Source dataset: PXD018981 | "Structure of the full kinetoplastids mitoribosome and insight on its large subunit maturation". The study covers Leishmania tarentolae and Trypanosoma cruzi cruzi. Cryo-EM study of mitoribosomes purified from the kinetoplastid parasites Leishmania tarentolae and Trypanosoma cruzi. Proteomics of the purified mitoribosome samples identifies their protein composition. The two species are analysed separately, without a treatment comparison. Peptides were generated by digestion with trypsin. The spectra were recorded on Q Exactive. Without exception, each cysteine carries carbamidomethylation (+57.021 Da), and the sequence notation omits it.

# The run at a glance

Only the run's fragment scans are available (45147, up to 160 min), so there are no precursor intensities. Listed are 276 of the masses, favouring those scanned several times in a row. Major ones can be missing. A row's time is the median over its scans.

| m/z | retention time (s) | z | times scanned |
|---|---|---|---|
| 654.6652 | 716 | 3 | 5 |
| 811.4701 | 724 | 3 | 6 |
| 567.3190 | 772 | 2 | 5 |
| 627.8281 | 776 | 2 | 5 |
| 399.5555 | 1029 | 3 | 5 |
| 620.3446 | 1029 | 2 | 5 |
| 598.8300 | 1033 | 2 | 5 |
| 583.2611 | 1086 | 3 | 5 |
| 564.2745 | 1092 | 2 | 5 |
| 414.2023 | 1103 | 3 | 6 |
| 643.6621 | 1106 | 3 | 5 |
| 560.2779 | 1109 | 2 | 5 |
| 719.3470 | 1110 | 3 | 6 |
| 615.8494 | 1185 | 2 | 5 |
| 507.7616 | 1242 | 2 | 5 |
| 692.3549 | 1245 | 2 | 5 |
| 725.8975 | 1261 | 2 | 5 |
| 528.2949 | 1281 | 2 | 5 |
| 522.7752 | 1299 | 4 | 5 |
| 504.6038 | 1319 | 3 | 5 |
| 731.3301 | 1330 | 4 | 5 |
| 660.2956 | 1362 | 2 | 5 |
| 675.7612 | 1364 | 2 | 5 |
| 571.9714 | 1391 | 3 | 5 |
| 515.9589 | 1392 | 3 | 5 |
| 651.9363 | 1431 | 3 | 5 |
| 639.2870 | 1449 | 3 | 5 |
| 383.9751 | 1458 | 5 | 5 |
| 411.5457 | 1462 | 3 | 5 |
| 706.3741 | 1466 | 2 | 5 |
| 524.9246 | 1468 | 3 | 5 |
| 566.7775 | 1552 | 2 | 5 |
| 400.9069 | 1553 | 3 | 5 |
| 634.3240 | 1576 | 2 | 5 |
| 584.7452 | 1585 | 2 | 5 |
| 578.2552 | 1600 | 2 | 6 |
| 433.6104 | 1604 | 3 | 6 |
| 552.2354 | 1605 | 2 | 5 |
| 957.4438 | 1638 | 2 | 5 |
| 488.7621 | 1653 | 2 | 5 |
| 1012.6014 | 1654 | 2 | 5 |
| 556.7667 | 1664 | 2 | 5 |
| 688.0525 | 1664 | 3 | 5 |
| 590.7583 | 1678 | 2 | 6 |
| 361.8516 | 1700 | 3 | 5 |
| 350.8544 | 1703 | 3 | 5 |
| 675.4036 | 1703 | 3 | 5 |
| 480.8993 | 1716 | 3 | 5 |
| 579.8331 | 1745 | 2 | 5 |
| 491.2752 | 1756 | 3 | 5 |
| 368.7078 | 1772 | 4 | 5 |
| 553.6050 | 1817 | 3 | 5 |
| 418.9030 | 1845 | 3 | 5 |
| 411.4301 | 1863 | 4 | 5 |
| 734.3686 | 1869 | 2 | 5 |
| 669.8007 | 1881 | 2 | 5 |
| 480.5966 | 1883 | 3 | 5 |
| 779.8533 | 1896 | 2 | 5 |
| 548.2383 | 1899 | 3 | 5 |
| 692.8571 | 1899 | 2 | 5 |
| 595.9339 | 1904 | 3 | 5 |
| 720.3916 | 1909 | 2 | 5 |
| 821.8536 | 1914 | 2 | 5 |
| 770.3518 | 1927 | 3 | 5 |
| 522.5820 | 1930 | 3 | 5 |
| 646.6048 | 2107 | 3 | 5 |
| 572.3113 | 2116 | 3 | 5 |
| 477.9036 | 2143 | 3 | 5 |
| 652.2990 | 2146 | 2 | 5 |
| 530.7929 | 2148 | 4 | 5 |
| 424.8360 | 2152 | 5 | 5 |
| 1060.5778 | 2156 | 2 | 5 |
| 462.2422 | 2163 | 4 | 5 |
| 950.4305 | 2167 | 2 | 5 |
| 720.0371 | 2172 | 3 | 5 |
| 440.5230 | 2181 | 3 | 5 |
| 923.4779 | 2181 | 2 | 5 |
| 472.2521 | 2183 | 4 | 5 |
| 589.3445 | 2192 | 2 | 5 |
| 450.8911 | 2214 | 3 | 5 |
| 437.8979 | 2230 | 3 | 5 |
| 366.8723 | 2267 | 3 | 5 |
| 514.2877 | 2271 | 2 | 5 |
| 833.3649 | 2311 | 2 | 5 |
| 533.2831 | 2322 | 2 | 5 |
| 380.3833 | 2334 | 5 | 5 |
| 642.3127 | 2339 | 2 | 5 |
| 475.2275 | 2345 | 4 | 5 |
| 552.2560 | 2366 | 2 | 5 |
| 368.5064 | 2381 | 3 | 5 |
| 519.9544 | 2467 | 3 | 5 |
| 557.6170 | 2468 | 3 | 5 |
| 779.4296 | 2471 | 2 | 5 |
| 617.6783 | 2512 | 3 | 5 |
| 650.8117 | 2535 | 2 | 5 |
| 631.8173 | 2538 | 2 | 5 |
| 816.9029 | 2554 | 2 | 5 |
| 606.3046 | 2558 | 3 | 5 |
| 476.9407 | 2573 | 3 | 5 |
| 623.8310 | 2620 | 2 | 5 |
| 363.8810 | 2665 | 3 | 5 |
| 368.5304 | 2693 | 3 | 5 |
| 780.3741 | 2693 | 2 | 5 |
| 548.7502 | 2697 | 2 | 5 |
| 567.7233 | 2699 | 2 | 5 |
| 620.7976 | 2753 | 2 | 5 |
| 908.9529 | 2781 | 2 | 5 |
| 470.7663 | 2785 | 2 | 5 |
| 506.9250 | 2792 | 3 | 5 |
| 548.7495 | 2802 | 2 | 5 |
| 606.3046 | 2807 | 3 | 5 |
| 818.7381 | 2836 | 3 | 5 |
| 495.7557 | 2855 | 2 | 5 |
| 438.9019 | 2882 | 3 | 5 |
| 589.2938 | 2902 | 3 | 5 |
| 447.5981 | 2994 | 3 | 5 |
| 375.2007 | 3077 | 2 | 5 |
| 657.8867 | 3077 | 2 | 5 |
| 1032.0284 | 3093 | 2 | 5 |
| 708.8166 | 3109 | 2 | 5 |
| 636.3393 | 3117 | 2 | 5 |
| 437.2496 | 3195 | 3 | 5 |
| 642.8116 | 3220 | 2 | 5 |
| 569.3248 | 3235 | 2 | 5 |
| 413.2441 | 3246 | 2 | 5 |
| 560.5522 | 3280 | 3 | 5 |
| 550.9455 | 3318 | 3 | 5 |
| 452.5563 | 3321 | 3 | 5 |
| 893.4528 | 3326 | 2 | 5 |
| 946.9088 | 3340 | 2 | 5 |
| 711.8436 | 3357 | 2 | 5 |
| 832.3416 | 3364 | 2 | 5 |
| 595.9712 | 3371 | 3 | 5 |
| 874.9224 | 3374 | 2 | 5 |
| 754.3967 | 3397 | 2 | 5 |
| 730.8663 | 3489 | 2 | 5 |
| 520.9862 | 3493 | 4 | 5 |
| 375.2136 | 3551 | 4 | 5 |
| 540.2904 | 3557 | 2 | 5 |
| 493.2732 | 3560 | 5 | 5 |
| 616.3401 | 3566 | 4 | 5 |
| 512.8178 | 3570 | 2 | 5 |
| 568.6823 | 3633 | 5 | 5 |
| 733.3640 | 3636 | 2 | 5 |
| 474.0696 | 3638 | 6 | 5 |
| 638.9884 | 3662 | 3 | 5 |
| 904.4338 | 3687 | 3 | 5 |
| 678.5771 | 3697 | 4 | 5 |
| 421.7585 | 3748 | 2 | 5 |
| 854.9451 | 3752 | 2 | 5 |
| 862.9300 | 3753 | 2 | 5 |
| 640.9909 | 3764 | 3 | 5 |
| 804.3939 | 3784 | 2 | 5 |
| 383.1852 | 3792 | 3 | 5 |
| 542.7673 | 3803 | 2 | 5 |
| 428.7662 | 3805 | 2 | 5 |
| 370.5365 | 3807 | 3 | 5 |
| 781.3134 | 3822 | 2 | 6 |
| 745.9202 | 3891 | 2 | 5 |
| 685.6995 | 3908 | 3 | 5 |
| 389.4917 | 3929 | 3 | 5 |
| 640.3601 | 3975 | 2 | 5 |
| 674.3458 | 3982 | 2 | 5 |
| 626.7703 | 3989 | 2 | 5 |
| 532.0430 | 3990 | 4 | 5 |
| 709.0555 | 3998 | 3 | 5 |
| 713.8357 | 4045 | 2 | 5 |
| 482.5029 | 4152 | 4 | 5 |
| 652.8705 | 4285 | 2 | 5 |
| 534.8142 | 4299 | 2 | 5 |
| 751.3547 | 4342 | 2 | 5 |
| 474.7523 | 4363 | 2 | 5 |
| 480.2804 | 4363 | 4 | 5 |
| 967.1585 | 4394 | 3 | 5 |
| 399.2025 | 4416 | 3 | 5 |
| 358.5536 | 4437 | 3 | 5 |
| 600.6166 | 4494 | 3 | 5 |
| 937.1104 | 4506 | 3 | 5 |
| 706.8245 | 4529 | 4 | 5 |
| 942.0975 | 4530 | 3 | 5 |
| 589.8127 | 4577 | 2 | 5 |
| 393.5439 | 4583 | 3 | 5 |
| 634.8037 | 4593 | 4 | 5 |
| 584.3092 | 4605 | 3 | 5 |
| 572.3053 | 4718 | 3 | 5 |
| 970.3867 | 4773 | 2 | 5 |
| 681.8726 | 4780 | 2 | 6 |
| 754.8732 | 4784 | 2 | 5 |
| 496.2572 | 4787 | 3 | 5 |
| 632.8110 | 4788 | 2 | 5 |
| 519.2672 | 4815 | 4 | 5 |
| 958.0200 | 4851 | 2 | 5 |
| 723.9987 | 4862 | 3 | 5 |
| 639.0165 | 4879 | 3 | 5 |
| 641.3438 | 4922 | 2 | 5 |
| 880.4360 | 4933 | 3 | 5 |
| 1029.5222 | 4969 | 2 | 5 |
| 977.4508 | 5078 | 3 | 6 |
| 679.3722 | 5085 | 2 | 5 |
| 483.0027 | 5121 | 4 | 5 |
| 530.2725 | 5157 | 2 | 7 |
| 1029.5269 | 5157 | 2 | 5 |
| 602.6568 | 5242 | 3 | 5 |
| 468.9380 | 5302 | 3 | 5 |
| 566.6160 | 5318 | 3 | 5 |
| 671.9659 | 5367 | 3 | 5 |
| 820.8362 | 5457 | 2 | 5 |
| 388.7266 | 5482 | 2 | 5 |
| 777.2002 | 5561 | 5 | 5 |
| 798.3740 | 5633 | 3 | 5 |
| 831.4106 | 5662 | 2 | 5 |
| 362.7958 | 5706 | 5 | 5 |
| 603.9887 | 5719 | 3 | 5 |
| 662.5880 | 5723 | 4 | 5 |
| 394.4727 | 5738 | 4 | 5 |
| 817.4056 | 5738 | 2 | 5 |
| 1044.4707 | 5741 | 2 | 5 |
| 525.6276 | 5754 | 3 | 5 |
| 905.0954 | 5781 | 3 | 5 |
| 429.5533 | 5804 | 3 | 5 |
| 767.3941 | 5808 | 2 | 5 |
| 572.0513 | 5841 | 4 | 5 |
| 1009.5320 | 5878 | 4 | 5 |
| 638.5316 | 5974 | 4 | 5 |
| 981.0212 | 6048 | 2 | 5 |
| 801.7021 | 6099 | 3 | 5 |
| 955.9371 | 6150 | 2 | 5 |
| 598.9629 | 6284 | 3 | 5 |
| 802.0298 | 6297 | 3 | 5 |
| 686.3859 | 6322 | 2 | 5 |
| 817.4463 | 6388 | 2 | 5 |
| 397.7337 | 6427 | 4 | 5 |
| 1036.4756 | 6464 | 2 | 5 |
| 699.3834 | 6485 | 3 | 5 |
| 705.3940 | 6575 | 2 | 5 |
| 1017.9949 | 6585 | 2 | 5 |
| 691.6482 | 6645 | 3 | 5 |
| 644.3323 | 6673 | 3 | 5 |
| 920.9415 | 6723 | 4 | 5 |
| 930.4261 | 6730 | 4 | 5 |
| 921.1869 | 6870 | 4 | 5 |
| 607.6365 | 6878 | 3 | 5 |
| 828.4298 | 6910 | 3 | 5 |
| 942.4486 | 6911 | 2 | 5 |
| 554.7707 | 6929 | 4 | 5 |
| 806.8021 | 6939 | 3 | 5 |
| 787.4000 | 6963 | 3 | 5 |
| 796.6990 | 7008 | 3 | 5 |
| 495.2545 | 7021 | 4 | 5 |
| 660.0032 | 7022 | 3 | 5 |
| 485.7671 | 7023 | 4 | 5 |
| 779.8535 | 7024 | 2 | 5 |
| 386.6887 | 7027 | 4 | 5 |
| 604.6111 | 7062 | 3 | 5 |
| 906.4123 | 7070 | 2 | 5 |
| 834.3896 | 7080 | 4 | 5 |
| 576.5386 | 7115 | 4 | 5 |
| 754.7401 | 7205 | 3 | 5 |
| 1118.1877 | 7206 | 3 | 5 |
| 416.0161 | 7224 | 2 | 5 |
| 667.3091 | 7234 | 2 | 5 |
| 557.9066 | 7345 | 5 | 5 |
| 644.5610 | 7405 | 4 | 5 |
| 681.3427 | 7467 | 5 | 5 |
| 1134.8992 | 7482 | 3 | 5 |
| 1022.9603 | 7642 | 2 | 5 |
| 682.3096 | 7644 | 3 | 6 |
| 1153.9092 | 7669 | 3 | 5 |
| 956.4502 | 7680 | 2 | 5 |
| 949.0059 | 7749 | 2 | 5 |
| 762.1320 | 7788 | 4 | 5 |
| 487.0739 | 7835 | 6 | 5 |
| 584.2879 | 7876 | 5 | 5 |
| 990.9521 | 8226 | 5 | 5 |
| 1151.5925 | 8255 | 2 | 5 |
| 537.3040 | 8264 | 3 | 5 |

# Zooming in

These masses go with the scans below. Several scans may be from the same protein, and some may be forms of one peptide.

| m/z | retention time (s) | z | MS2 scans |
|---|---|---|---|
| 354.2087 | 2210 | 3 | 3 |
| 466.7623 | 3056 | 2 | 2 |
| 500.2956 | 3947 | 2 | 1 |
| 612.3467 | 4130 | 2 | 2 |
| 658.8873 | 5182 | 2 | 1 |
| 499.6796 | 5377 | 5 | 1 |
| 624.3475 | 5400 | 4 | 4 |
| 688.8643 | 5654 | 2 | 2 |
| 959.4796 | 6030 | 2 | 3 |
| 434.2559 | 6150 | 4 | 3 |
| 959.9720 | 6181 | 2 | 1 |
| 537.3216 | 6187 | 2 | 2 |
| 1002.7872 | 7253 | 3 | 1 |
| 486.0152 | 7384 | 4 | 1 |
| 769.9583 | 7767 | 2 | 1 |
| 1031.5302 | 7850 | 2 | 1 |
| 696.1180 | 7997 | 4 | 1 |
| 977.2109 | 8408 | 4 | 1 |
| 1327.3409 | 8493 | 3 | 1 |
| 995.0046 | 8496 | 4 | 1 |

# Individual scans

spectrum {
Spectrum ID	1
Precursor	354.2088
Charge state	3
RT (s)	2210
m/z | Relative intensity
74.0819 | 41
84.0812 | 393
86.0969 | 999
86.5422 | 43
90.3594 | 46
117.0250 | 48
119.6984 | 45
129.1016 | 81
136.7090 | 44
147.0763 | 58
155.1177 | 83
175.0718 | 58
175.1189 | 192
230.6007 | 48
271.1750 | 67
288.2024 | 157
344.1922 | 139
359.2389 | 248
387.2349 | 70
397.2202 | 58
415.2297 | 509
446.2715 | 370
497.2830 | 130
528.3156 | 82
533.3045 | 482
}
Sequence: KGSAALSSAIR [0.99]
Protein: Uncharacterized protein (ECC02_003325, A0A7J6YAK2, Trypanosoma cruzi)
Assignments:
mz,ion
175.1189,y1+
288.2024,y2+
359.2389,y3+
446.2715,y4+
533.3045,y5+
344.1922,b4+
415.2297,b5+
528.3156,b6+
271.1750,y2-NH3+
397.2202,b5-H2O+
387.2349,a5+
147.0763,internal SS-CO
175.0718,internal SS
84.0812,imm K-NH3
86.0969,imm L/I

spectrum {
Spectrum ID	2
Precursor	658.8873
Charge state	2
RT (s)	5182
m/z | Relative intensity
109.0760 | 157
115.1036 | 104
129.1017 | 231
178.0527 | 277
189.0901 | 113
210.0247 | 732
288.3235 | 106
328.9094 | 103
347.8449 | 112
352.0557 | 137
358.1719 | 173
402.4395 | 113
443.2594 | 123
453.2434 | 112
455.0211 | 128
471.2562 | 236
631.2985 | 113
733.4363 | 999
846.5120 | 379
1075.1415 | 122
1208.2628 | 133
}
Sequence: LSGNVIPFVKSR [0.60]
Protein: Uncharacterized protein (ECC02_003325, A0A7J6YAK2, Trypanosoma cruzi), if the peptide is right
Assignments:
mz,ion
733.4363,y6+
846.5120,y7+
471.2562,b5+
453.2434,b5-H2O+
443.2594,a5+
358.1719,internal SGNV

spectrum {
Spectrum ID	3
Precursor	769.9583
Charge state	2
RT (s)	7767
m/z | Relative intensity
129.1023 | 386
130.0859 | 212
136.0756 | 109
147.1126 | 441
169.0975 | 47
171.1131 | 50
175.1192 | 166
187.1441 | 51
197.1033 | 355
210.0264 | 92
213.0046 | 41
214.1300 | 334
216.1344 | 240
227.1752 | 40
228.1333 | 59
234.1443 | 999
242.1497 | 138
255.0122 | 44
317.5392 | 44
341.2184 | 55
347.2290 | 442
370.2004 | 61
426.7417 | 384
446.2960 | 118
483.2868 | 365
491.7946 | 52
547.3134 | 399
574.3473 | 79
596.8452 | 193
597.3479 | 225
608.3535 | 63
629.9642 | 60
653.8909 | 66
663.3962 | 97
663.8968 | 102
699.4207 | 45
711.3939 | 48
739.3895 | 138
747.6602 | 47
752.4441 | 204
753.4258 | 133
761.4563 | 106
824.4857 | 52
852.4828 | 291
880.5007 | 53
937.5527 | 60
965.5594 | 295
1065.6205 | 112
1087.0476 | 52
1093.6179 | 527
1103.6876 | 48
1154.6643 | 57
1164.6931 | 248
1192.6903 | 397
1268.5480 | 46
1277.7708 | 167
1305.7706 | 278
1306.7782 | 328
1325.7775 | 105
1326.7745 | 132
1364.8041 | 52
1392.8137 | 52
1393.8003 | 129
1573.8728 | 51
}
Sequence: GRPPSLMLLQVLSK [0.99]
Protein: Uncharacterized protein (ECC02_003325, A0A7J6YAK2, Trypanosoma cruzi)
Assignments:
mz,ion
147.1126,y1+
234.1443,y2+
347.2290,y3+
446.2960,y4+
574.3473,y5+
1325.7775,y12+
663.3962,y12++
214.1300,b2+
608.3535,b6+
739.3895,b7+
370.2004,b7++
852.4828,b8+
426.7417,b8++
965.5594,b9+
483.2868,b9++
1093.6179,b10+
547.3134,b10++
1192.6903,b11+
596.8452,b11++
1305.7706,b12+
1392.8137,b13+
129.1023,y1-H2O+
130.0859,y1-NH3+
216.1344,y2-H2O+
197.1033,b2-NH3+
711.3939,a7+
824.4857,a8+
1065.6205,a10+
1164.6931,a11+
1277.7708,a12+
1364.8041,a13+
761.4563,parent-NH3++
227.1752,internal LL
228.1333,internal QV
242.1497,internal LQ
341.2184,internal LQV
597.3479,b11++ M+1
663.8968,y12++ M+1
1306.7782,b12+ M+1
1326.7745,y12+ M+1

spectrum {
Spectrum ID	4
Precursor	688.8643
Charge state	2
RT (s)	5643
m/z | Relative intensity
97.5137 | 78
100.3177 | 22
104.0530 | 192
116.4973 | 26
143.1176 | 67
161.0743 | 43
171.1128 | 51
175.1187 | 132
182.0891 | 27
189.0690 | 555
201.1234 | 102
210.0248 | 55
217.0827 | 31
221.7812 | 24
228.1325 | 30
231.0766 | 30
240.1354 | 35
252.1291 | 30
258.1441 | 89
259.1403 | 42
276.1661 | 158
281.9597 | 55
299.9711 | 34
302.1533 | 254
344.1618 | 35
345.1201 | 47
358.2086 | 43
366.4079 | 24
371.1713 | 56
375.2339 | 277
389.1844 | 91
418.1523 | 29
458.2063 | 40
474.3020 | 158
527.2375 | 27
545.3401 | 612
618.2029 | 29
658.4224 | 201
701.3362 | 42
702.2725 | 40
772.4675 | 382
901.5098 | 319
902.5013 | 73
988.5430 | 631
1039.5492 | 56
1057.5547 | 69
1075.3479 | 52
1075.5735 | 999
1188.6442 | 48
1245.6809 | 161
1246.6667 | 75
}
Sequence: MGLSSENIAVVTR [0.99]
Protein: Uncharacterized protein (ECC02_003325, A0A7J6YAK2, Trypanosoma cruzi)
Assignments:
mz,ion
175.1187,y1+
276.1661,y2+
375.2339,y3+
474.3020,y4+
545.3401,y5+
658.4224,y6+
772.4675,y7+
901.5098,y8+
988.5430,y9+
1075.5735,y10+
1245.6809,y12+
189.0690,b2+
302.1533,b3+
389.1844,b4+
259.1403,y2-NH3+
358.2086,y3-NH3+
1057.5547,y10-H2O+
371.1713,b4-H2O+
458.2063,b5-H2O+
702.2725,b7-NH3+
161.0743,a2+
143.1176,internal GL-CO
171.1128,internal GL
201.1234,internal LS
217.0827,internal SE
228.1325,internal NI
240.1354,internal GLS-H2O
258.1441,internal GLS
104.0530,imm M

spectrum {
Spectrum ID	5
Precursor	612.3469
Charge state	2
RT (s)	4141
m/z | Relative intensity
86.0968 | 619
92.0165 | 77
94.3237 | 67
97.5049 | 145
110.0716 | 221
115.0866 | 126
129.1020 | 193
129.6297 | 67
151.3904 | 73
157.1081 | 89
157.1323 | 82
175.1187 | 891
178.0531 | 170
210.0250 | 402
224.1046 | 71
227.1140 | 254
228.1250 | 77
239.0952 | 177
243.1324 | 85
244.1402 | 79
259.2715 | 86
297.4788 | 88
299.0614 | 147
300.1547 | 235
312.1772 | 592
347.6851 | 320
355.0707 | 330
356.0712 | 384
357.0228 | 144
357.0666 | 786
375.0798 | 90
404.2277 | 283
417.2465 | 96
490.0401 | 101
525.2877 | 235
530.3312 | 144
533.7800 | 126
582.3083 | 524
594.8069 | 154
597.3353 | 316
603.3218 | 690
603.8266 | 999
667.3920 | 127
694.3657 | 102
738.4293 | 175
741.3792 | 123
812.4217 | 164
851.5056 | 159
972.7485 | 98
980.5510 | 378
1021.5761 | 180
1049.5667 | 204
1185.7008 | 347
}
Sequence: SRELAHLLER [0.99]
Protein: Uncharacterized protein (ECC02_003325, A0A7J6YAK2, Trypanosoma cruzi)
Assignments:
mz,ion
175.1187,y1+
417.2465,y3+
530.3312,y4+
667.3920,y5+
738.4293,y6+
851.5056,y7+
980.5510,y8+
244.1402,b2+
694.3657,b6+
347.6851,b6++
404.2277,b7++
1049.5667,b9+
525.2877,b9++
157.1081,y1-H2O+
227.1140,b2-NH3+
1021.5761,a9+
603.8266,parent-NH3++
243.1324,internal EL
86.0968,imm L/I
110.0716,imm H

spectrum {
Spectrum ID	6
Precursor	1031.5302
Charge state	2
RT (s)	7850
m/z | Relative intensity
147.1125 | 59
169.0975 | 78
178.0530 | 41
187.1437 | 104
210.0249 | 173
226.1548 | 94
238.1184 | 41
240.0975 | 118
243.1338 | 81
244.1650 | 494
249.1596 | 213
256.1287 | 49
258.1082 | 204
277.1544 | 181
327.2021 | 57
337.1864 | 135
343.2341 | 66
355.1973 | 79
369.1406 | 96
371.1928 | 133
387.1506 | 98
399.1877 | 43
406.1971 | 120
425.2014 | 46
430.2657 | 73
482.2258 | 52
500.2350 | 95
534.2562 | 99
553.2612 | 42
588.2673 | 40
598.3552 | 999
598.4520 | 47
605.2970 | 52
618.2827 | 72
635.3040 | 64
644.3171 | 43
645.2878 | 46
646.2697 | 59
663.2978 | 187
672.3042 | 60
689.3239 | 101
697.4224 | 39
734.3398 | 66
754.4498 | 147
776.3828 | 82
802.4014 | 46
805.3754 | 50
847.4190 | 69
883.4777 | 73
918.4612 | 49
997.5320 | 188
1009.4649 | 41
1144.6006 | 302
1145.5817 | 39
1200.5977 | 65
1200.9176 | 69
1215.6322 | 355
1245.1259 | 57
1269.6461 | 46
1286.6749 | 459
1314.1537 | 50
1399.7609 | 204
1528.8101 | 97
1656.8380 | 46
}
Sequence: YLEQEIAAFNEGVPASVPK [0.99]
Protein: Uncharacterized protein (ECC02_003325, A0A7J6YAK2, Trypanosoma cruzi)
Assignments:
mz,ion
147.1125,y1+
244.1650,y2+
343.2341,y3+
430.2657,y4+
598.3552,y6+
697.4224,y7+
754.4498,y8+
997.5320,y10+
1144.6006,y11+
1215.6322,y12+
1286.6749,y13+
1399.7609,y14+
1528.8101,y15+
277.1544,b2+
406.1971,b3+
534.2562,b4+
663.2978,b5+
776.3828,b6+
847.4190,b7+
918.4612,b8+
226.1548,y2-H2O+
1269.6461,y13-NH3+
645.2878,b5-H2O+
646.2697,b5-NH3+
249.1596,a2+
635.3040,a5+
169.0975,internal PA
238.1184,internal PAS-H2O
240.0975,internal EQ-H2O
243.1338,internal LE
256.1287,internal PAS
258.1082,internal EQ
355.1973,internal VPAS
369.1406,internal EQE-H2O
371.1928,internal LEQ
387.1506,internal EQE
500.2350,internal LEQE

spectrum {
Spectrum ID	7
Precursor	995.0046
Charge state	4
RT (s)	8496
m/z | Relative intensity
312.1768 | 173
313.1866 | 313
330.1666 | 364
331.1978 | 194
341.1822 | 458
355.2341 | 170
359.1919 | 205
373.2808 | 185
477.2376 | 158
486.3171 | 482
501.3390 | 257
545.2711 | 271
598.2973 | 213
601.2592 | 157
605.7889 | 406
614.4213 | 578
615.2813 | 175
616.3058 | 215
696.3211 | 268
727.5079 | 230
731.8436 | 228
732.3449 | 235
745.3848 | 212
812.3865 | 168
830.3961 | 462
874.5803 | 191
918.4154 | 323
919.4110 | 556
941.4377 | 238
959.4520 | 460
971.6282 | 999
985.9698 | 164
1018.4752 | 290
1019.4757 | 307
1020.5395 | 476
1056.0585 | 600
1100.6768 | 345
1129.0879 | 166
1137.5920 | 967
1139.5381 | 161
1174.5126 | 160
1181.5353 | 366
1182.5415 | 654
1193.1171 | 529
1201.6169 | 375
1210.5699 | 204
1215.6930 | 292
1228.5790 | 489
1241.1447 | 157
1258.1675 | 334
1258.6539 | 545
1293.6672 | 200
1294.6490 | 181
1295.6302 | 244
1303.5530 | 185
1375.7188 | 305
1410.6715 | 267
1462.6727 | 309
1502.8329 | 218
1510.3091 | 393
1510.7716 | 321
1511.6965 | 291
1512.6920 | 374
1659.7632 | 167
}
Sequence: SGTIWADVEPTAYALQYASQANHSSLDEPFILQLLK [0.99]
Protein: Uncharacterized protein (ECC02_003325, A0A7J6YAK2, Trypanosoma cruzi)
Assignments:
mz,ion
373.2808,y3+
501.3390,y4+
614.4213,y5+
727.5079,y6+
874.5803,y7+
971.6282,y8+
486.3171,y8++
1100.6768,y9+
1215.6930,y10+
1502.8329,y13+
1020.5395,y18++
1056.0585,y19++
1137.5920,y20++
1201.6169,y21++
1258.1675,y22++
1293.6672,y23++
359.1919,b4+
545.2711,b5+
616.3058,b6+
830.3961,b8+
959.4520,b9+
1228.5790,b12+
1462.6727,b14+
1129.0879,y20-NH3++
1193.1171,y21-NH3++
341.1822,b4-H2O+
598.2973,b6-H2O+
812.3865,b8-H2O+
941.4377,b9-H2O+
1139.5381,b11-H2O+
1210.5699,b12-H2O+
331.1978,a4+
313.1866,internal ALQ
355.2341,internal ILQ

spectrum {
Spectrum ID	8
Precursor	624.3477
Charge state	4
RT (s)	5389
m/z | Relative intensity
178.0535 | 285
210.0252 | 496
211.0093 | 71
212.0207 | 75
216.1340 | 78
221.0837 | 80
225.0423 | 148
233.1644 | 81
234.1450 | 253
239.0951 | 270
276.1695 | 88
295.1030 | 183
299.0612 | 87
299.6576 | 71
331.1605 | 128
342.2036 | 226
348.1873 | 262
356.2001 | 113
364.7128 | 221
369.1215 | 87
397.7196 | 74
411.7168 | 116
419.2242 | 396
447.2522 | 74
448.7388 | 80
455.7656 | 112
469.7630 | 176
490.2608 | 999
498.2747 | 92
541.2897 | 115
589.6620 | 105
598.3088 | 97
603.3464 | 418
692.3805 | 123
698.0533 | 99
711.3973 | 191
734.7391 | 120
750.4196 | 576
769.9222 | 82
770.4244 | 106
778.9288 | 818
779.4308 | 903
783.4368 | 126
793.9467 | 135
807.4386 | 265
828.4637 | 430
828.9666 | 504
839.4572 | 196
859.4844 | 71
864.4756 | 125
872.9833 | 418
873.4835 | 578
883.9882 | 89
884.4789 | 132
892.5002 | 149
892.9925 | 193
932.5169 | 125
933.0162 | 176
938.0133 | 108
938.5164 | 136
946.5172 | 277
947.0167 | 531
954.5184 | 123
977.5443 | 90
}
Sequence: FKQHGIQVGPVRAPATGFIAANSK [0.99]
Protein: Uncharacterized protein (ECC02_003325, A0A7J6YAK2, Trypanosoma cruzi)
Assignments:
mz,ion
234.1450,y2+
348.1873,y3+
419.2242,y4+
490.2608,y5+
603.3464,y6+
750.4196,y7+
807.4386,y8+
778.9288,y16++
828.4637,y17++
892.5002,y18++
977.5443,y20++
276.1695,b2+
541.2897,b4+
598.3088,b5+
299.6576,b5++
711.3973,b6+
356.2001,b6++
839.4572,b7+
938.5164,b8+
469.7630,b8++
498.2747,b9++
793.9467,b15++
872.9833,b17++
946.5172,b18++
216.1340,y2-H2O+
331.1605,y3-NH3+
769.9222,y16-H2O++
770.4244,y16-NH3++
883.9882,y18-NH3++
411.7168,b7-NH3++
864.4756,b17-NH3++
938.0133,b18-NH3++
779.4308,y16++ M+1
828.9666,y17++ M+1
873.4835,b17++ M+1
947.0167,b18++ M+1

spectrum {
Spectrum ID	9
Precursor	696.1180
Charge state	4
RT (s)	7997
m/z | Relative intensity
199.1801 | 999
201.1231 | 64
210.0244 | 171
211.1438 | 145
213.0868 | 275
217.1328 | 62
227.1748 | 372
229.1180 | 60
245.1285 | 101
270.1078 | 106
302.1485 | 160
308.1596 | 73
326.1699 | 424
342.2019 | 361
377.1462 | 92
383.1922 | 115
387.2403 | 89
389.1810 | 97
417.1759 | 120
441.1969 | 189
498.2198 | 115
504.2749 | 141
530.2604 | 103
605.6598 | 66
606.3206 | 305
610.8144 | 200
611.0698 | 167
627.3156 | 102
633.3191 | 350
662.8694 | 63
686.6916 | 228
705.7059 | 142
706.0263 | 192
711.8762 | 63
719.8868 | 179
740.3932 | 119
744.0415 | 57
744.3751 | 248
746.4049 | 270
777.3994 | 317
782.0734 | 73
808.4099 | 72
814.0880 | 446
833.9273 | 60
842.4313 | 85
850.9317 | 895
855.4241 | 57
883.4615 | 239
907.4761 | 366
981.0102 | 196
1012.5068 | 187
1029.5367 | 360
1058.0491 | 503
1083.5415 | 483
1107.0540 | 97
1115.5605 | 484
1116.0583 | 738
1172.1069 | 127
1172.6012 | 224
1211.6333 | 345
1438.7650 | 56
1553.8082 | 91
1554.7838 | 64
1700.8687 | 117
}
Sequence: LLDPLDGPFIFDNIKAEHIETVER [0.99]
Protein: Uncharacterized protein (ECC02_003325, A0A7J6YAK2, Trypanosoma cruzi)
Assignments:
mz,ion
504.2749,y4+
633.3191,y5+
746.4049,y6+
883.4615,y7+
1012.5068,y8+
1083.5415,y9+
1211.6333,y10+
606.3206,y10++
662.8694,y11++
1438.7650,y12+
719.8868,y12++
1553.8082,y13+
777.3994,y13++
1700.8687,y14+
850.9317,y14++
907.4761,y15++
981.0102,y16++
1029.5367,y17++
686.6916,y17+++
1058.0491,y18++
705.7059,y18+++
1115.5605,y19++
744.0415,y19+++
1172.1069,y20++
814.0880,y21+++
610.8144,y21++++
227.1748,b2+
342.2019,b3+
308.1596,y5-H2O++
1107.0540,y19-NH3++
199.1801,a2+
201.1231,internal TV
211.1438,internal PL
213.0868,internal DP
217.1328,internal PF-CO
229.1180,internal LD
245.1285,internal PF
270.1078,internal DGP
302.1485,internal GPF
326.1699,internal LDP
377.1462,internal FDN
383.1922,internal PLDG
417.1759,internal DGPF
441.1969,internal DPLD
627.3156,internal PLDGPF
611.0698,y21++++ M+1
1116.0583,y19++ M+1
1172.6012,y20++ M+1

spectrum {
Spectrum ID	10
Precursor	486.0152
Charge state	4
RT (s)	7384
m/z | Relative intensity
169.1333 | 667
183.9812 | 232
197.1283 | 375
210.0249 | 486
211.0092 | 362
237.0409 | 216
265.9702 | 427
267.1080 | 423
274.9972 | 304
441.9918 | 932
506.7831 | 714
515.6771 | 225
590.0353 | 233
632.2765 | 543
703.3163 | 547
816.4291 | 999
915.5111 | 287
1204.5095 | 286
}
Sequence: HEFFAALLPVFAGKHEK [0.90]
Protein: Uncharacterized protein (ECC02_003325, A0A7J6YAK2, Trypanosoma cruzi)
Assignments:
mz,ion
816.4291,y7+
915.5111,y8+
506.7831,y9++
267.1080,b2+
632.2765,b5+
703.3163,b6+
169.1333,internal PV-CO
197.1283,internal PV

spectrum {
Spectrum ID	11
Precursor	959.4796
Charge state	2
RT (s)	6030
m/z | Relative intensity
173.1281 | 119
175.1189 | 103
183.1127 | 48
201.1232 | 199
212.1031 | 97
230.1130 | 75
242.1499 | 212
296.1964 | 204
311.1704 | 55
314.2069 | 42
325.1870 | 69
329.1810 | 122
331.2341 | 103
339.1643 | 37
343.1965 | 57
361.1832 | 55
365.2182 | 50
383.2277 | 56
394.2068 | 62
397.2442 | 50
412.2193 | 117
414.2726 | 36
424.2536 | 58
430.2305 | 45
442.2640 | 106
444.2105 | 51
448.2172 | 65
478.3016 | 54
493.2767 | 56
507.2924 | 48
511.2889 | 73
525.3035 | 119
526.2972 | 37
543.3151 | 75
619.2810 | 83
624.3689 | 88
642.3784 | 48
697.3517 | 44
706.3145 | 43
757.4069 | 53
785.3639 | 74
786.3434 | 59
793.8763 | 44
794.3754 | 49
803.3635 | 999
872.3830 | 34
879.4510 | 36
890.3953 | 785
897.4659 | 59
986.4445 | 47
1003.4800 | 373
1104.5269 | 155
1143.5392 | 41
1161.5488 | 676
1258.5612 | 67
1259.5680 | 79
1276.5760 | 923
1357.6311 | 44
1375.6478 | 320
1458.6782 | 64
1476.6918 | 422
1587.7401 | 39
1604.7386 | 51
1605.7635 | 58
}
Sequence: LSLQTVDGTLSPSGNSGER [0.99]
Protein: Uncharacterized protein (ECC02_003325, A0A7J6YAK2, Trypanosoma cruzi)
Assignments:
mz,ion
175.1189,y1+
361.1832,y3+
448.2172,y4+
619.2810,y6+
706.3145,y7+
803.3635,y8+
890.3953,y9+
1003.4800,y10+
1104.5269,y11+
1161.5488,y12+
1276.5760,y13+
1375.6478,y14+
1476.6918,y15+
1604.7386,y16+
201.1232,b2+
314.2069,b3+
442.2640,b4+
543.3151,b5+
642.3784,b6+
757.4069,b7+
786.3434,y8-NH3+
872.3830,y9-H2O+
986.4445,y10-NH3+
1143.5392,y12-H2O+
1258.5612,y13-H2O+
1357.6311,y14-H2O+
1458.6782,y15-H2O+
793.8763,y16-H2O++
183.1127,b2-H2O+
296.1964,b3-H2O+
424.2536,b4-H2O+
525.3035,b5-H2O+
624.3689,b6-H2O+
897.4659,b9-H2O+
173.1281,a2+
414.2726,a4+
212.1031,internal QT-H2O
230.1130,internal QT
242.1499,internal LQ
311.1704,internal SLQ-H2O
325.1870,internal LQT-H2O
329.1810,internal SLQ
343.1965,internal LQT
430.2305,internal SLQT
444.2105,internal QTVD
794.3754,y16-H2O++ M+1
1259.5680,y13-H2O+ M+1

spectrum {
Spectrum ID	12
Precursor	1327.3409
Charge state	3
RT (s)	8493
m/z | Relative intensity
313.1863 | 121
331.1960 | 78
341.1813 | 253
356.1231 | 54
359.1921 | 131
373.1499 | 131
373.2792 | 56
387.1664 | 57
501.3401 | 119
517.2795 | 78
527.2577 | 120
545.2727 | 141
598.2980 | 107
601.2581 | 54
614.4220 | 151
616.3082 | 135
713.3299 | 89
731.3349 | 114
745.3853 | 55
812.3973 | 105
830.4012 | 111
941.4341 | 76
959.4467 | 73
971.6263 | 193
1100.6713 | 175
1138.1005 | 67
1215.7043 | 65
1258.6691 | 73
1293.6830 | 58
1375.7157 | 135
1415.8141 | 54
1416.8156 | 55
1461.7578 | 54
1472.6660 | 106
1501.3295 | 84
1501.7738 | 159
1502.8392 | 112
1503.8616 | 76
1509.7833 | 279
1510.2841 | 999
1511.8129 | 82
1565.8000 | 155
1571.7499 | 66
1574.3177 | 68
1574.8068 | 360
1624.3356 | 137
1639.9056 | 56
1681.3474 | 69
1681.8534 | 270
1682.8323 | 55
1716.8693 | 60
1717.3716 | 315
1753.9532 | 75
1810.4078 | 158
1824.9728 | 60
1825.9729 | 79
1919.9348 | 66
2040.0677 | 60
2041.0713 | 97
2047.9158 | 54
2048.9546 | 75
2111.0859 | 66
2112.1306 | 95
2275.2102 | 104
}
Sequence: SGTIWADVEPTAYALQYASQANHSSLDEPFILQLLK at M+3 [0.30] or SGTIWADVEPTAYALQ(+0.98)YASQANHSSLDEPFILQLLK at M+2 [0.30] or SGTIWADVEPTAYALQYASQAN(+0.98)HSSLDEPFILQLLK at M+2 [0.20] or SGTIWADVEPTAYALQYASQ(+0.98)ANHSSLDEPFILQLLK at M+2 [0.20]
Deamidation and a 13C precursor both add about 1 Da.
Protein: Uncharacterized protein (ECC02_003325, A0A7J6YAK2, Trypanosoma cruzi)
Assignments for the first candidate:
mz,ion
373.2792,y3+
501.3401,y4+
614.4220,y5+
971.6263,y8+
1100.6713,y9+
1215.7043,y10+
1415.8141,y12+
1502.8392,y13+
1639.9056,y14+
1753.9532,y15+
1824.9728,y16+
2040.0677,y18+
1293.6830,y23++
1509.7833,y27++
1574.3177,y28++
1681.3474,y30++
1716.8693,y31++
359.1921,b4+
545.2727,b5+
616.3082,b6+
731.3349,b7+
830.4012,b8+
959.4467,b9+
1565.8000,y28-NH3++
341.1813,b4-H2O+
527.2577,b5-H2O+
598.2980,b6-H2O+
713.3299,b7-H2O+
812.3973,b8-H2O+
941.4341,b9-H2O+
1919.9348,b18-H2O+
331.1960,a4+
517.2795,a5+
313.1863,internal ALQ
373.1499,internal WAD
1416.8156,y12+ M+1
1510.2841,y27++ M+1
1574.8068,y28++ M+1
1681.8534,y30++ M+1
1717.3716,y31++ M+1
1825.9729,y16+ M+1
2041.0713,y18+ M+1

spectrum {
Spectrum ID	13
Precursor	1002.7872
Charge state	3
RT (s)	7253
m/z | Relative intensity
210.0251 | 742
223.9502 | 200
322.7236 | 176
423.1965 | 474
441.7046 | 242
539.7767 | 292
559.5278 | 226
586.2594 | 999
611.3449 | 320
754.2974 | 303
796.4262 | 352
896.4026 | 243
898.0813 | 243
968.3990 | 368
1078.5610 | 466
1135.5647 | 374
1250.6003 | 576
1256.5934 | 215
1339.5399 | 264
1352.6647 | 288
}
Sequence: HADVYPGSSYFDVDTTN(+0.98)GPNAGQYTSLK at M+1 [0.90]
Protein: Uncharacterized protein (ECC02_003325, A0A7J6YAK2, Trypanosoma cruzi)
Assignments:
mz,ion
611.3449,y5+
796.4262,y7+
1078.5610,y10+
539.7767,y10++
1135.5647,y11+
1250.6003,y12+
423.1965,b4+
586.2594,b5+
1339.5399,b12+
896.4026,b9-H2O+

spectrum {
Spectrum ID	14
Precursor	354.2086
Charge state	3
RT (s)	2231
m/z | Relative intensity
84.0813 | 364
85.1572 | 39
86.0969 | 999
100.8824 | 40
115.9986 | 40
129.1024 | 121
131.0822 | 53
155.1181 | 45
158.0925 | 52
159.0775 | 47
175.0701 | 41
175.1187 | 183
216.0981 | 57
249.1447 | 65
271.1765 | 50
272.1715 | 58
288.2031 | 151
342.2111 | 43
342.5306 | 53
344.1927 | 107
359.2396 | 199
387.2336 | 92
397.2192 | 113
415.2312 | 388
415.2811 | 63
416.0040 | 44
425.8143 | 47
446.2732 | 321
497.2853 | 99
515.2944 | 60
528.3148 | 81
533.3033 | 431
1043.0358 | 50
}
The same precursor as scan 1 and at about the same time. The peaks in common include scan 1's b4+, b5+, b6+, y1+, y2+, y3+, y4+ and y5+.
Sequence: KGSAALSSAIR [0.99]
Protein: Uncharacterized protein (ECC02_003325, A0A7J6YAK2, Trypanosoma cruzi)
Assignments:
mz,ion
175.1187,y1+
288.2031,y2+
359.2396,y3+
446.2732,y4+
533.3033,y5+
344.1927,b4+
415.2312,b5+
528.3148,b6+
158.0925,y1-NH3+
271.1765,y2-NH3+
342.2111,y3-NH3+
515.2944,y5-H2O+
397.2192,b5-H2O+
387.2336,a5+
131.0822,internal SA-CO
159.0775,internal SA
175.0701,internal SS
216.0981,internal GSA
84.0813,imm K-NH3
86.0969,imm L/I

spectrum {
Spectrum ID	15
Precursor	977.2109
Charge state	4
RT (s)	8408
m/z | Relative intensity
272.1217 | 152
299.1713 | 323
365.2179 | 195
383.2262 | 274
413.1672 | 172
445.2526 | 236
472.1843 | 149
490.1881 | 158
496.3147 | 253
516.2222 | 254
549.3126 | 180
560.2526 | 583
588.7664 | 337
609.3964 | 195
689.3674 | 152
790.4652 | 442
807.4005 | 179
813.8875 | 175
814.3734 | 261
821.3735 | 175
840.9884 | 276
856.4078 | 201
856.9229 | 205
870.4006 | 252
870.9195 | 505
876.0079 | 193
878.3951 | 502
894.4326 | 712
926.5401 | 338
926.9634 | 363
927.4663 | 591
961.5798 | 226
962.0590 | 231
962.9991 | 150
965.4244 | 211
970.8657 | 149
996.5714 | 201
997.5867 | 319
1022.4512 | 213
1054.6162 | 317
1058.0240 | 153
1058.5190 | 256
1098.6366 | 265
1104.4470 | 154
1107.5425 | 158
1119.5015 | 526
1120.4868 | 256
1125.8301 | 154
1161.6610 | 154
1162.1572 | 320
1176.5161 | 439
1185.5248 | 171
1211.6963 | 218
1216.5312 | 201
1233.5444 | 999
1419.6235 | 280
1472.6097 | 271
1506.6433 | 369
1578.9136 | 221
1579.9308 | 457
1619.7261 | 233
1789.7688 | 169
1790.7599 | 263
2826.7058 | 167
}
Sequence: GLANCPEQESVGDDFAVPVSVILSWGGPGSGSSTNAADR at M+2 [0.90]
Protein: Uncharacterized protein (ECC02_003325, A0A7J6YAK2, Trypanosoma cruzi)
Assignments:
mz,ion
821.3735,y8+
878.3951,y9+
965.4244,y10+
1022.4512,y11+
1119.5015,y12+
560.2526,y12++
1176.5161,y13+
588.7664,y13++
1233.5444,y14+
1419.6235,y15+
1506.6433,y16+
1619.7261,y17+
1058.0240,y22++
1107.5425,y23++
516.2222,b5+
1185.5248,b11+
1472.6097,b14+
1789.7688,b17+
1216.5312,y14-NH3+
272.1217,internal VGD
299.1713,internal LAN
383.2262,internal VPVS
496.3147,internal PVSVI
609.3964,internal PVSVIL
1058.5190,y22++ M+1
1790.7599,b17+ M+1

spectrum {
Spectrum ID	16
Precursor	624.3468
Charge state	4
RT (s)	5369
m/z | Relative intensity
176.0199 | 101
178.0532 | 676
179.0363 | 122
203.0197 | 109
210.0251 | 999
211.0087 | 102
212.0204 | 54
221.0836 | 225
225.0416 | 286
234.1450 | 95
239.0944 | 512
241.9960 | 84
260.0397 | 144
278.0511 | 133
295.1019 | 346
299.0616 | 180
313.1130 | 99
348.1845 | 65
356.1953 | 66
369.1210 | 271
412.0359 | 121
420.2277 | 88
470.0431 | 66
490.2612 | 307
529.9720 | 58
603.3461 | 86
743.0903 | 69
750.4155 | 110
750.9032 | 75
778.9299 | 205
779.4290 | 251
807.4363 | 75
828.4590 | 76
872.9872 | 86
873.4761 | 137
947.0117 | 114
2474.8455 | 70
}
Same precursor as scan 8 and at about the same time. The peaks in common include that scan's y2+, y3+, y5+, y6+, y7+, y8+, y16++ and y17++.
Sequence: FKQHGIQVGPVRAPATGFIAANSK [0.90]
Protein: Uncharacterized protein (ECC02_003325, A0A7J6YAK2, Trypanosoma cruzi)
Assignments:
mz,ion
234.1450,y2+
348.1845,y3+
490.2612,y5+
603.3461,y6+
750.4155,y7+
807.4363,y8+
778.9299,y16++
828.4590,y17++
356.1953,b6++
420.2277,b7++
872.9872,b17++
779.4290,y16++ M+1

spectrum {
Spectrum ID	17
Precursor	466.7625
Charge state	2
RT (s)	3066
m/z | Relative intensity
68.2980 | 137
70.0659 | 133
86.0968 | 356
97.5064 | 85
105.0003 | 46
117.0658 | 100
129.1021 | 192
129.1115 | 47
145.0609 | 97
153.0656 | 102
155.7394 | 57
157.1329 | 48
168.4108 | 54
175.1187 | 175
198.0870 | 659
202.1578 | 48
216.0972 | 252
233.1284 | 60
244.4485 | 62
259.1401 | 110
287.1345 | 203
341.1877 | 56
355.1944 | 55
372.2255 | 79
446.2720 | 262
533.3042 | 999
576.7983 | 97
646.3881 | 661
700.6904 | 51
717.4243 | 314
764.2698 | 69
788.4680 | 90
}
Compared with scan 14, this peptide measures about 128.09 Da lighter. Recurring here: scan 14's y1+, y4+ and y5+. Moved by the same mass: scan 14's b4+ to 216.0972 (b3+ here), b5+ to 287.1345 (b4+ here).
Sequence: GSAALSSAIR [0.99]
Protein: Uncharacterized protein (ECC02_003325, A0A7J6YAK2, Trypanosoma cruzi)
Assignments:
mz,ion
175.1187,y1+
446.2720,y4+
533.3042,y5+
646.3881,y6+
717.4243,y7+
788.4680,y8+
145.0609,b2+
216.0972,b3+
287.1345,b4+
198.0870,b3-H2O+
117.0658,a2+
259.1401,a4+
86.0968,imm L/I

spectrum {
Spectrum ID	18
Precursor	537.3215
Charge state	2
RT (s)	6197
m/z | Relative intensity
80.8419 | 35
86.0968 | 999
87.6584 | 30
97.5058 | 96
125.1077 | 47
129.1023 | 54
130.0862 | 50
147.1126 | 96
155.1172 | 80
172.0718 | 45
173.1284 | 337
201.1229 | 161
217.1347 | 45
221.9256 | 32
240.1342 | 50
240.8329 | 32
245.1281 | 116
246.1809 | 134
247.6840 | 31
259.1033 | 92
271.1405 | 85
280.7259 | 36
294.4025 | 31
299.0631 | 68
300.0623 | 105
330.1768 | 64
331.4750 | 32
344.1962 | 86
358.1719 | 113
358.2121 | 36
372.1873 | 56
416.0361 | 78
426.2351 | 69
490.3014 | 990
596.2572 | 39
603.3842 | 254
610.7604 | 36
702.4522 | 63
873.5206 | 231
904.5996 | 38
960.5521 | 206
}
Sequence: LSGNVIPFVK [0.99]
Protein: Uncharacterized protein (ECC02_003325, A0A7J6YAK2, Trypanosoma cruzi)
Assignments:
mz,ion
147.1126,y1+
246.1809,y2+
490.3014,y4+
603.3842,y5+
702.4522,y6+
873.5206,y8+
960.5521,y9+
201.1229,b2+
372.1873,b4+
129.1023,y1-H2O+
130.0862,y1-NH3+
240.1342,b3-H2O+
173.1284,a2+
172.0718,internal GN
217.1347,internal PF-CO
245.1281,internal PF
259.1033,internal SGN
271.1405,internal GNV
344.1962,internal PFV
358.1719,internal SGNV
358.2121,internal IPF
86.0968,imm L/I

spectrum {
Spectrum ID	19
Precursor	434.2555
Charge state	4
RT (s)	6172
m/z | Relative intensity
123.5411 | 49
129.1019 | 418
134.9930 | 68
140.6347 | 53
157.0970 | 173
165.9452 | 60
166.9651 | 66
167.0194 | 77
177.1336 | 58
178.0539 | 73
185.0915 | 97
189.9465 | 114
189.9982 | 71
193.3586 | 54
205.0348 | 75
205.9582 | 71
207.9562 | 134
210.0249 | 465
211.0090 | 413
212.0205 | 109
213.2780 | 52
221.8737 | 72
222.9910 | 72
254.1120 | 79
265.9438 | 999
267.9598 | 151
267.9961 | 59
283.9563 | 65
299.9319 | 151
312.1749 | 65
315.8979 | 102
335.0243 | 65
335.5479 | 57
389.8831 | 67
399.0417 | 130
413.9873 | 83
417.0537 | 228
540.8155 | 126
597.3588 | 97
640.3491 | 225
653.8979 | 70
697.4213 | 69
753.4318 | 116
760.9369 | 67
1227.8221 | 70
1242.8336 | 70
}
Sequence: GVSPSLLAQKISQLHR [0.99]
Protein: Uncharacterized protein (ECC02_003325, A0A7J6YAK2, Trypanosoma cruzi)
Assignments:
mz,ion
312.1749,y2+
640.3491,y5+
753.4318,y6+
540.8155,y9++
597.3588,y10++
653.8979,y11++
697.4213,y12++
157.0970,b2+
129.1019,a2+

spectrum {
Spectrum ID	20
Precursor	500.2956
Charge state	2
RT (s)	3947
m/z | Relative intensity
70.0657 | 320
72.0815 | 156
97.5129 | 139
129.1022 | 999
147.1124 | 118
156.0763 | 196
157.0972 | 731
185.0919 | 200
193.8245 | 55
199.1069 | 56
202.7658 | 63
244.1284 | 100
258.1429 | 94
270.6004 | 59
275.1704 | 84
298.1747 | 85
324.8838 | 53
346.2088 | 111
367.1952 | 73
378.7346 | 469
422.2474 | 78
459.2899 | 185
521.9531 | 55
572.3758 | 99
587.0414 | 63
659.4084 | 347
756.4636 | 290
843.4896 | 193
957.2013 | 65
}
Sequence: GVSPSLLAQK [0.99]
Protein: Uncharacterized protein (ECC02_003325, A0A7J6YAK2, Trypanosoma cruzi)
Assignments:
mz,ion
147.1124,y1+
275.1704,y2+
346.2088,y3+
459.2899,y4+
572.3758,y5+
659.4084,y6+
756.4636,y7+
378.7346,y7++
843.4896,y8+
422.2474,y8++
157.0972,b2+
244.1284,b3+
258.1429,y2-NH3+
129.1022,a2+
185.0919,internal SP
298.1747,internal PSL
70.0657,imm P
72.0815,imm V

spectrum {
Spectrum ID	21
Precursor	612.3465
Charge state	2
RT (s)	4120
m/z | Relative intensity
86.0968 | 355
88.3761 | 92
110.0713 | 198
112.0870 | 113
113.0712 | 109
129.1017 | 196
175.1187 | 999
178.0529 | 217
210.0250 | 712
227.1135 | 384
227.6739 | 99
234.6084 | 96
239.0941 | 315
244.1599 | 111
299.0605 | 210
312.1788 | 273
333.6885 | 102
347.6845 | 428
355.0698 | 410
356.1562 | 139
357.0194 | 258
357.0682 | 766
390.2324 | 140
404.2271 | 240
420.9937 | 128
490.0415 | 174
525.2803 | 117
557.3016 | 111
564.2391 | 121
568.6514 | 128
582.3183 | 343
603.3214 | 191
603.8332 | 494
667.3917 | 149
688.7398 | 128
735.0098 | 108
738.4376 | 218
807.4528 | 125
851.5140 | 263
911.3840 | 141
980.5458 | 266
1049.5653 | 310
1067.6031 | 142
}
The same precursor as scan 5 and at about the same time. Shared peaks include that scan's b7++, b9+, b9++, y1+, y5+, y6+, y7+ and y8+.
Sequence: SRELAHLLER [0.99]
Protein: Uncharacterized protein (ECC02_003325, A0A7J6YAK2, Trypanosoma cruzi)
Assignments:
mz,ion
175.1187,y1+
667.3917,y5+
738.4376,y6+
851.5140,y7+
980.5458,y8+
557.3016,b5+
347.6845,b6++
807.4528,b7+
404.2271,b7++
1049.5653,b9+
525.2803,b9++
227.1135,b2-NH3+
356.1562,b3-NH3+
603.8332,parent-NH3++
86.0968,imm L/I
110.0713,imm H
112.0870,imm R-NH3

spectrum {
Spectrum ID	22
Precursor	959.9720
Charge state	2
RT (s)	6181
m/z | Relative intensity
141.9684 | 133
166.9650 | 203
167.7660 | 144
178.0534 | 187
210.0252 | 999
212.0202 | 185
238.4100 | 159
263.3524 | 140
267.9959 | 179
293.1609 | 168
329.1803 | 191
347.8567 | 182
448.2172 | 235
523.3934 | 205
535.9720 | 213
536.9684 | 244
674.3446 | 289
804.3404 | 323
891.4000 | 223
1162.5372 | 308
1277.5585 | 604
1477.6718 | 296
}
Against scan 11, this peptide measures about 0.98 Da heavier. The peaks in common include scan 11's y4+. Shifted by that mass: scan 11's y8+ to 804.3404, y12+ to 1162.5372, y13+ to 1277.5585, y15+ to 1477.6718.
Sequence: LSLQTVDGTLSPSGN(+0.98)SGER [0.85]
Protein: Uncharacterized protein (ECC02_003325, A0A7J6YAK2, Trypanosoma cruzi)
Assignments:
mz,ion
448.2172,y4+
804.3404,y8+
1162.5372,y12+
1277.5585,y13+
1477.6718,y15+
329.1803,internal SLQ

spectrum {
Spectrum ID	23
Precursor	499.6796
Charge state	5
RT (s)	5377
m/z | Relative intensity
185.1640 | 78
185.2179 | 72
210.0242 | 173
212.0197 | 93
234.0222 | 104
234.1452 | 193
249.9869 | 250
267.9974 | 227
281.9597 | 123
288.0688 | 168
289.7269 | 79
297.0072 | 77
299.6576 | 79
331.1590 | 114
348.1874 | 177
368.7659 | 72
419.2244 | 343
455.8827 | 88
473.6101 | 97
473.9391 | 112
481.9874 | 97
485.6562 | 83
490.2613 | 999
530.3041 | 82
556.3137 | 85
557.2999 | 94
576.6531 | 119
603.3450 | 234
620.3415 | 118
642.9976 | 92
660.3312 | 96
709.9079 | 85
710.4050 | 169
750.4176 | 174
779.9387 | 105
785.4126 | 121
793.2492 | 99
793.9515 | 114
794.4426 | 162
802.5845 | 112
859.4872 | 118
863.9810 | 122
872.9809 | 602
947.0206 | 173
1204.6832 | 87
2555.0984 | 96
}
The same neutral mass as scan 8, at another charge and at about the same time. The peaks in common include that scan's b15++, b17++, y2+, y3+, y4+, y5+, y6+ and y7+.
Sequence: FKQHGIQVGPVRAPATGFIAANSK [0.90]
Protein: Uncharacterized protein (ECC02_003325, A0A7J6YAK2, Trypanosoma cruzi)
Assignments:
mz,ion
234.1452,y2+
348.1874,y3+
419.2244,y4+
490.2613,y5+
603.3450,y6+
750.4176,y7+
299.6576,b5++
709.9079,b13++
473.6101,b13+++
793.9515,b15++
872.9809,b17++
331.1590,y3-NH3+
863.9810,b17-H2O++

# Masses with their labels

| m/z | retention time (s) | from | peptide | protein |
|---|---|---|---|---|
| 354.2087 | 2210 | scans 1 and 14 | KGSAALSSAIR | Uncharacterized protein (A0A7J6YAK2) |
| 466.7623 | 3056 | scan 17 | GSAALSSAIR | Uncharacterized protein (A0A7J6YAK2) |
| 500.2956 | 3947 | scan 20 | GVSPSLLAQK | Uncharacterized protein (A0A7J6YAK2) |
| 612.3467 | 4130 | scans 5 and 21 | SRELAHLLER | Uncharacterized protein (A0A7J6YAK2) |
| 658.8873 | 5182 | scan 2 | LSGNVIPFVKSR (uncertain) | Uncharacterized protein (A0A7J6YAK2), if the peptide is right |
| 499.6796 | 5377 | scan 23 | FKQHGIQVGPVRAPATGFIAANSK | Uncharacterized protein (A0A7J6YAK2) |
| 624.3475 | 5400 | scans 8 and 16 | FKQHGIQVGPVRAPATGFIAANSK | Uncharacterized protein (A0A7J6YAK2) |
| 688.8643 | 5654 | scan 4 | MGLSSENIAVVTR | Uncharacterized protein (A0A7J6YAK2) |
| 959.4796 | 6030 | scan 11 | LSLQTVDGTLSPSGNSGER | Uncharacterized protein (A0A7J6YAK2) |
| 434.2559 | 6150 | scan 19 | GVSPSLLAQKISQLHR | Uncharacterized protein (A0A7J6YAK2) |
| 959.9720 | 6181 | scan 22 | LSLQTVDGTLSPSGN(+0.98)SGER | Uncharacterized protein (A0A7J6YAK2) |
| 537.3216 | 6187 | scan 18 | LSGNVIPFVK | Uncharacterized protein (A0A7J6YAK2) |
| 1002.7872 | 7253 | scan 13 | HADVYPGSSYFDVDTTN(+0.98)GPNAGQYTSLK at M+1 | Uncharacterized protein (A0A7J6YAK2) |
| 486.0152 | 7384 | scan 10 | HEFFAALLPVFAGKHEK | Uncharacterized protein (A0A7J6YAK2) |
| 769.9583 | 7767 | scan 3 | GRPPSLMLLQVLSK | Uncharacterized protein (A0A7J6YAK2) |
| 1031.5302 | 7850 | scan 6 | YLEQEIAAFNEGVPASVPK | Uncharacterized protein (A0A7J6YAK2) |
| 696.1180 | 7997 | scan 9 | LLDPLDGPFIFDNIKAEHIETVER | Uncharacterized protein (A0A7J6YAK2) |
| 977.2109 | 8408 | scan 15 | GLANCPEQESVGDDFAVPVSVILSWGGPGSGSSTNAADR at M+2 | Uncharacterized protein (A0A7J6YAK2) |
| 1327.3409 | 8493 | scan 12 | SGTIWADVEPTAYALQYASQANHSSLDEPFILQLLK at M+3 (uncertain) | Uncharacterized protein (A0A7J6YAK2) |
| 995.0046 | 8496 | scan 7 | SGTIWADVEPTAYALQYASQANHSSLDEPFILQLLK | Uncharacterized protein (A0A7J6YAK2) |

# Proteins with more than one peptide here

- Scans 1, 3, 4, 5, 6, 7, 8, 9, 10, 11, 12, 13, 14, 15, 16, 17, 18, 19, 20, 21, 22 and 23: 16 peptides of Uncharacterized protein (ECC02_003325, A0A7J6YAK2, Trypanosoma cruzi). These scans cover residues 1154-1241, 1280-1295, 1300-1371, 1385-1395, 1447-1463 and 1497-1572 of its 1827 residues. Scan 2 may belong here too.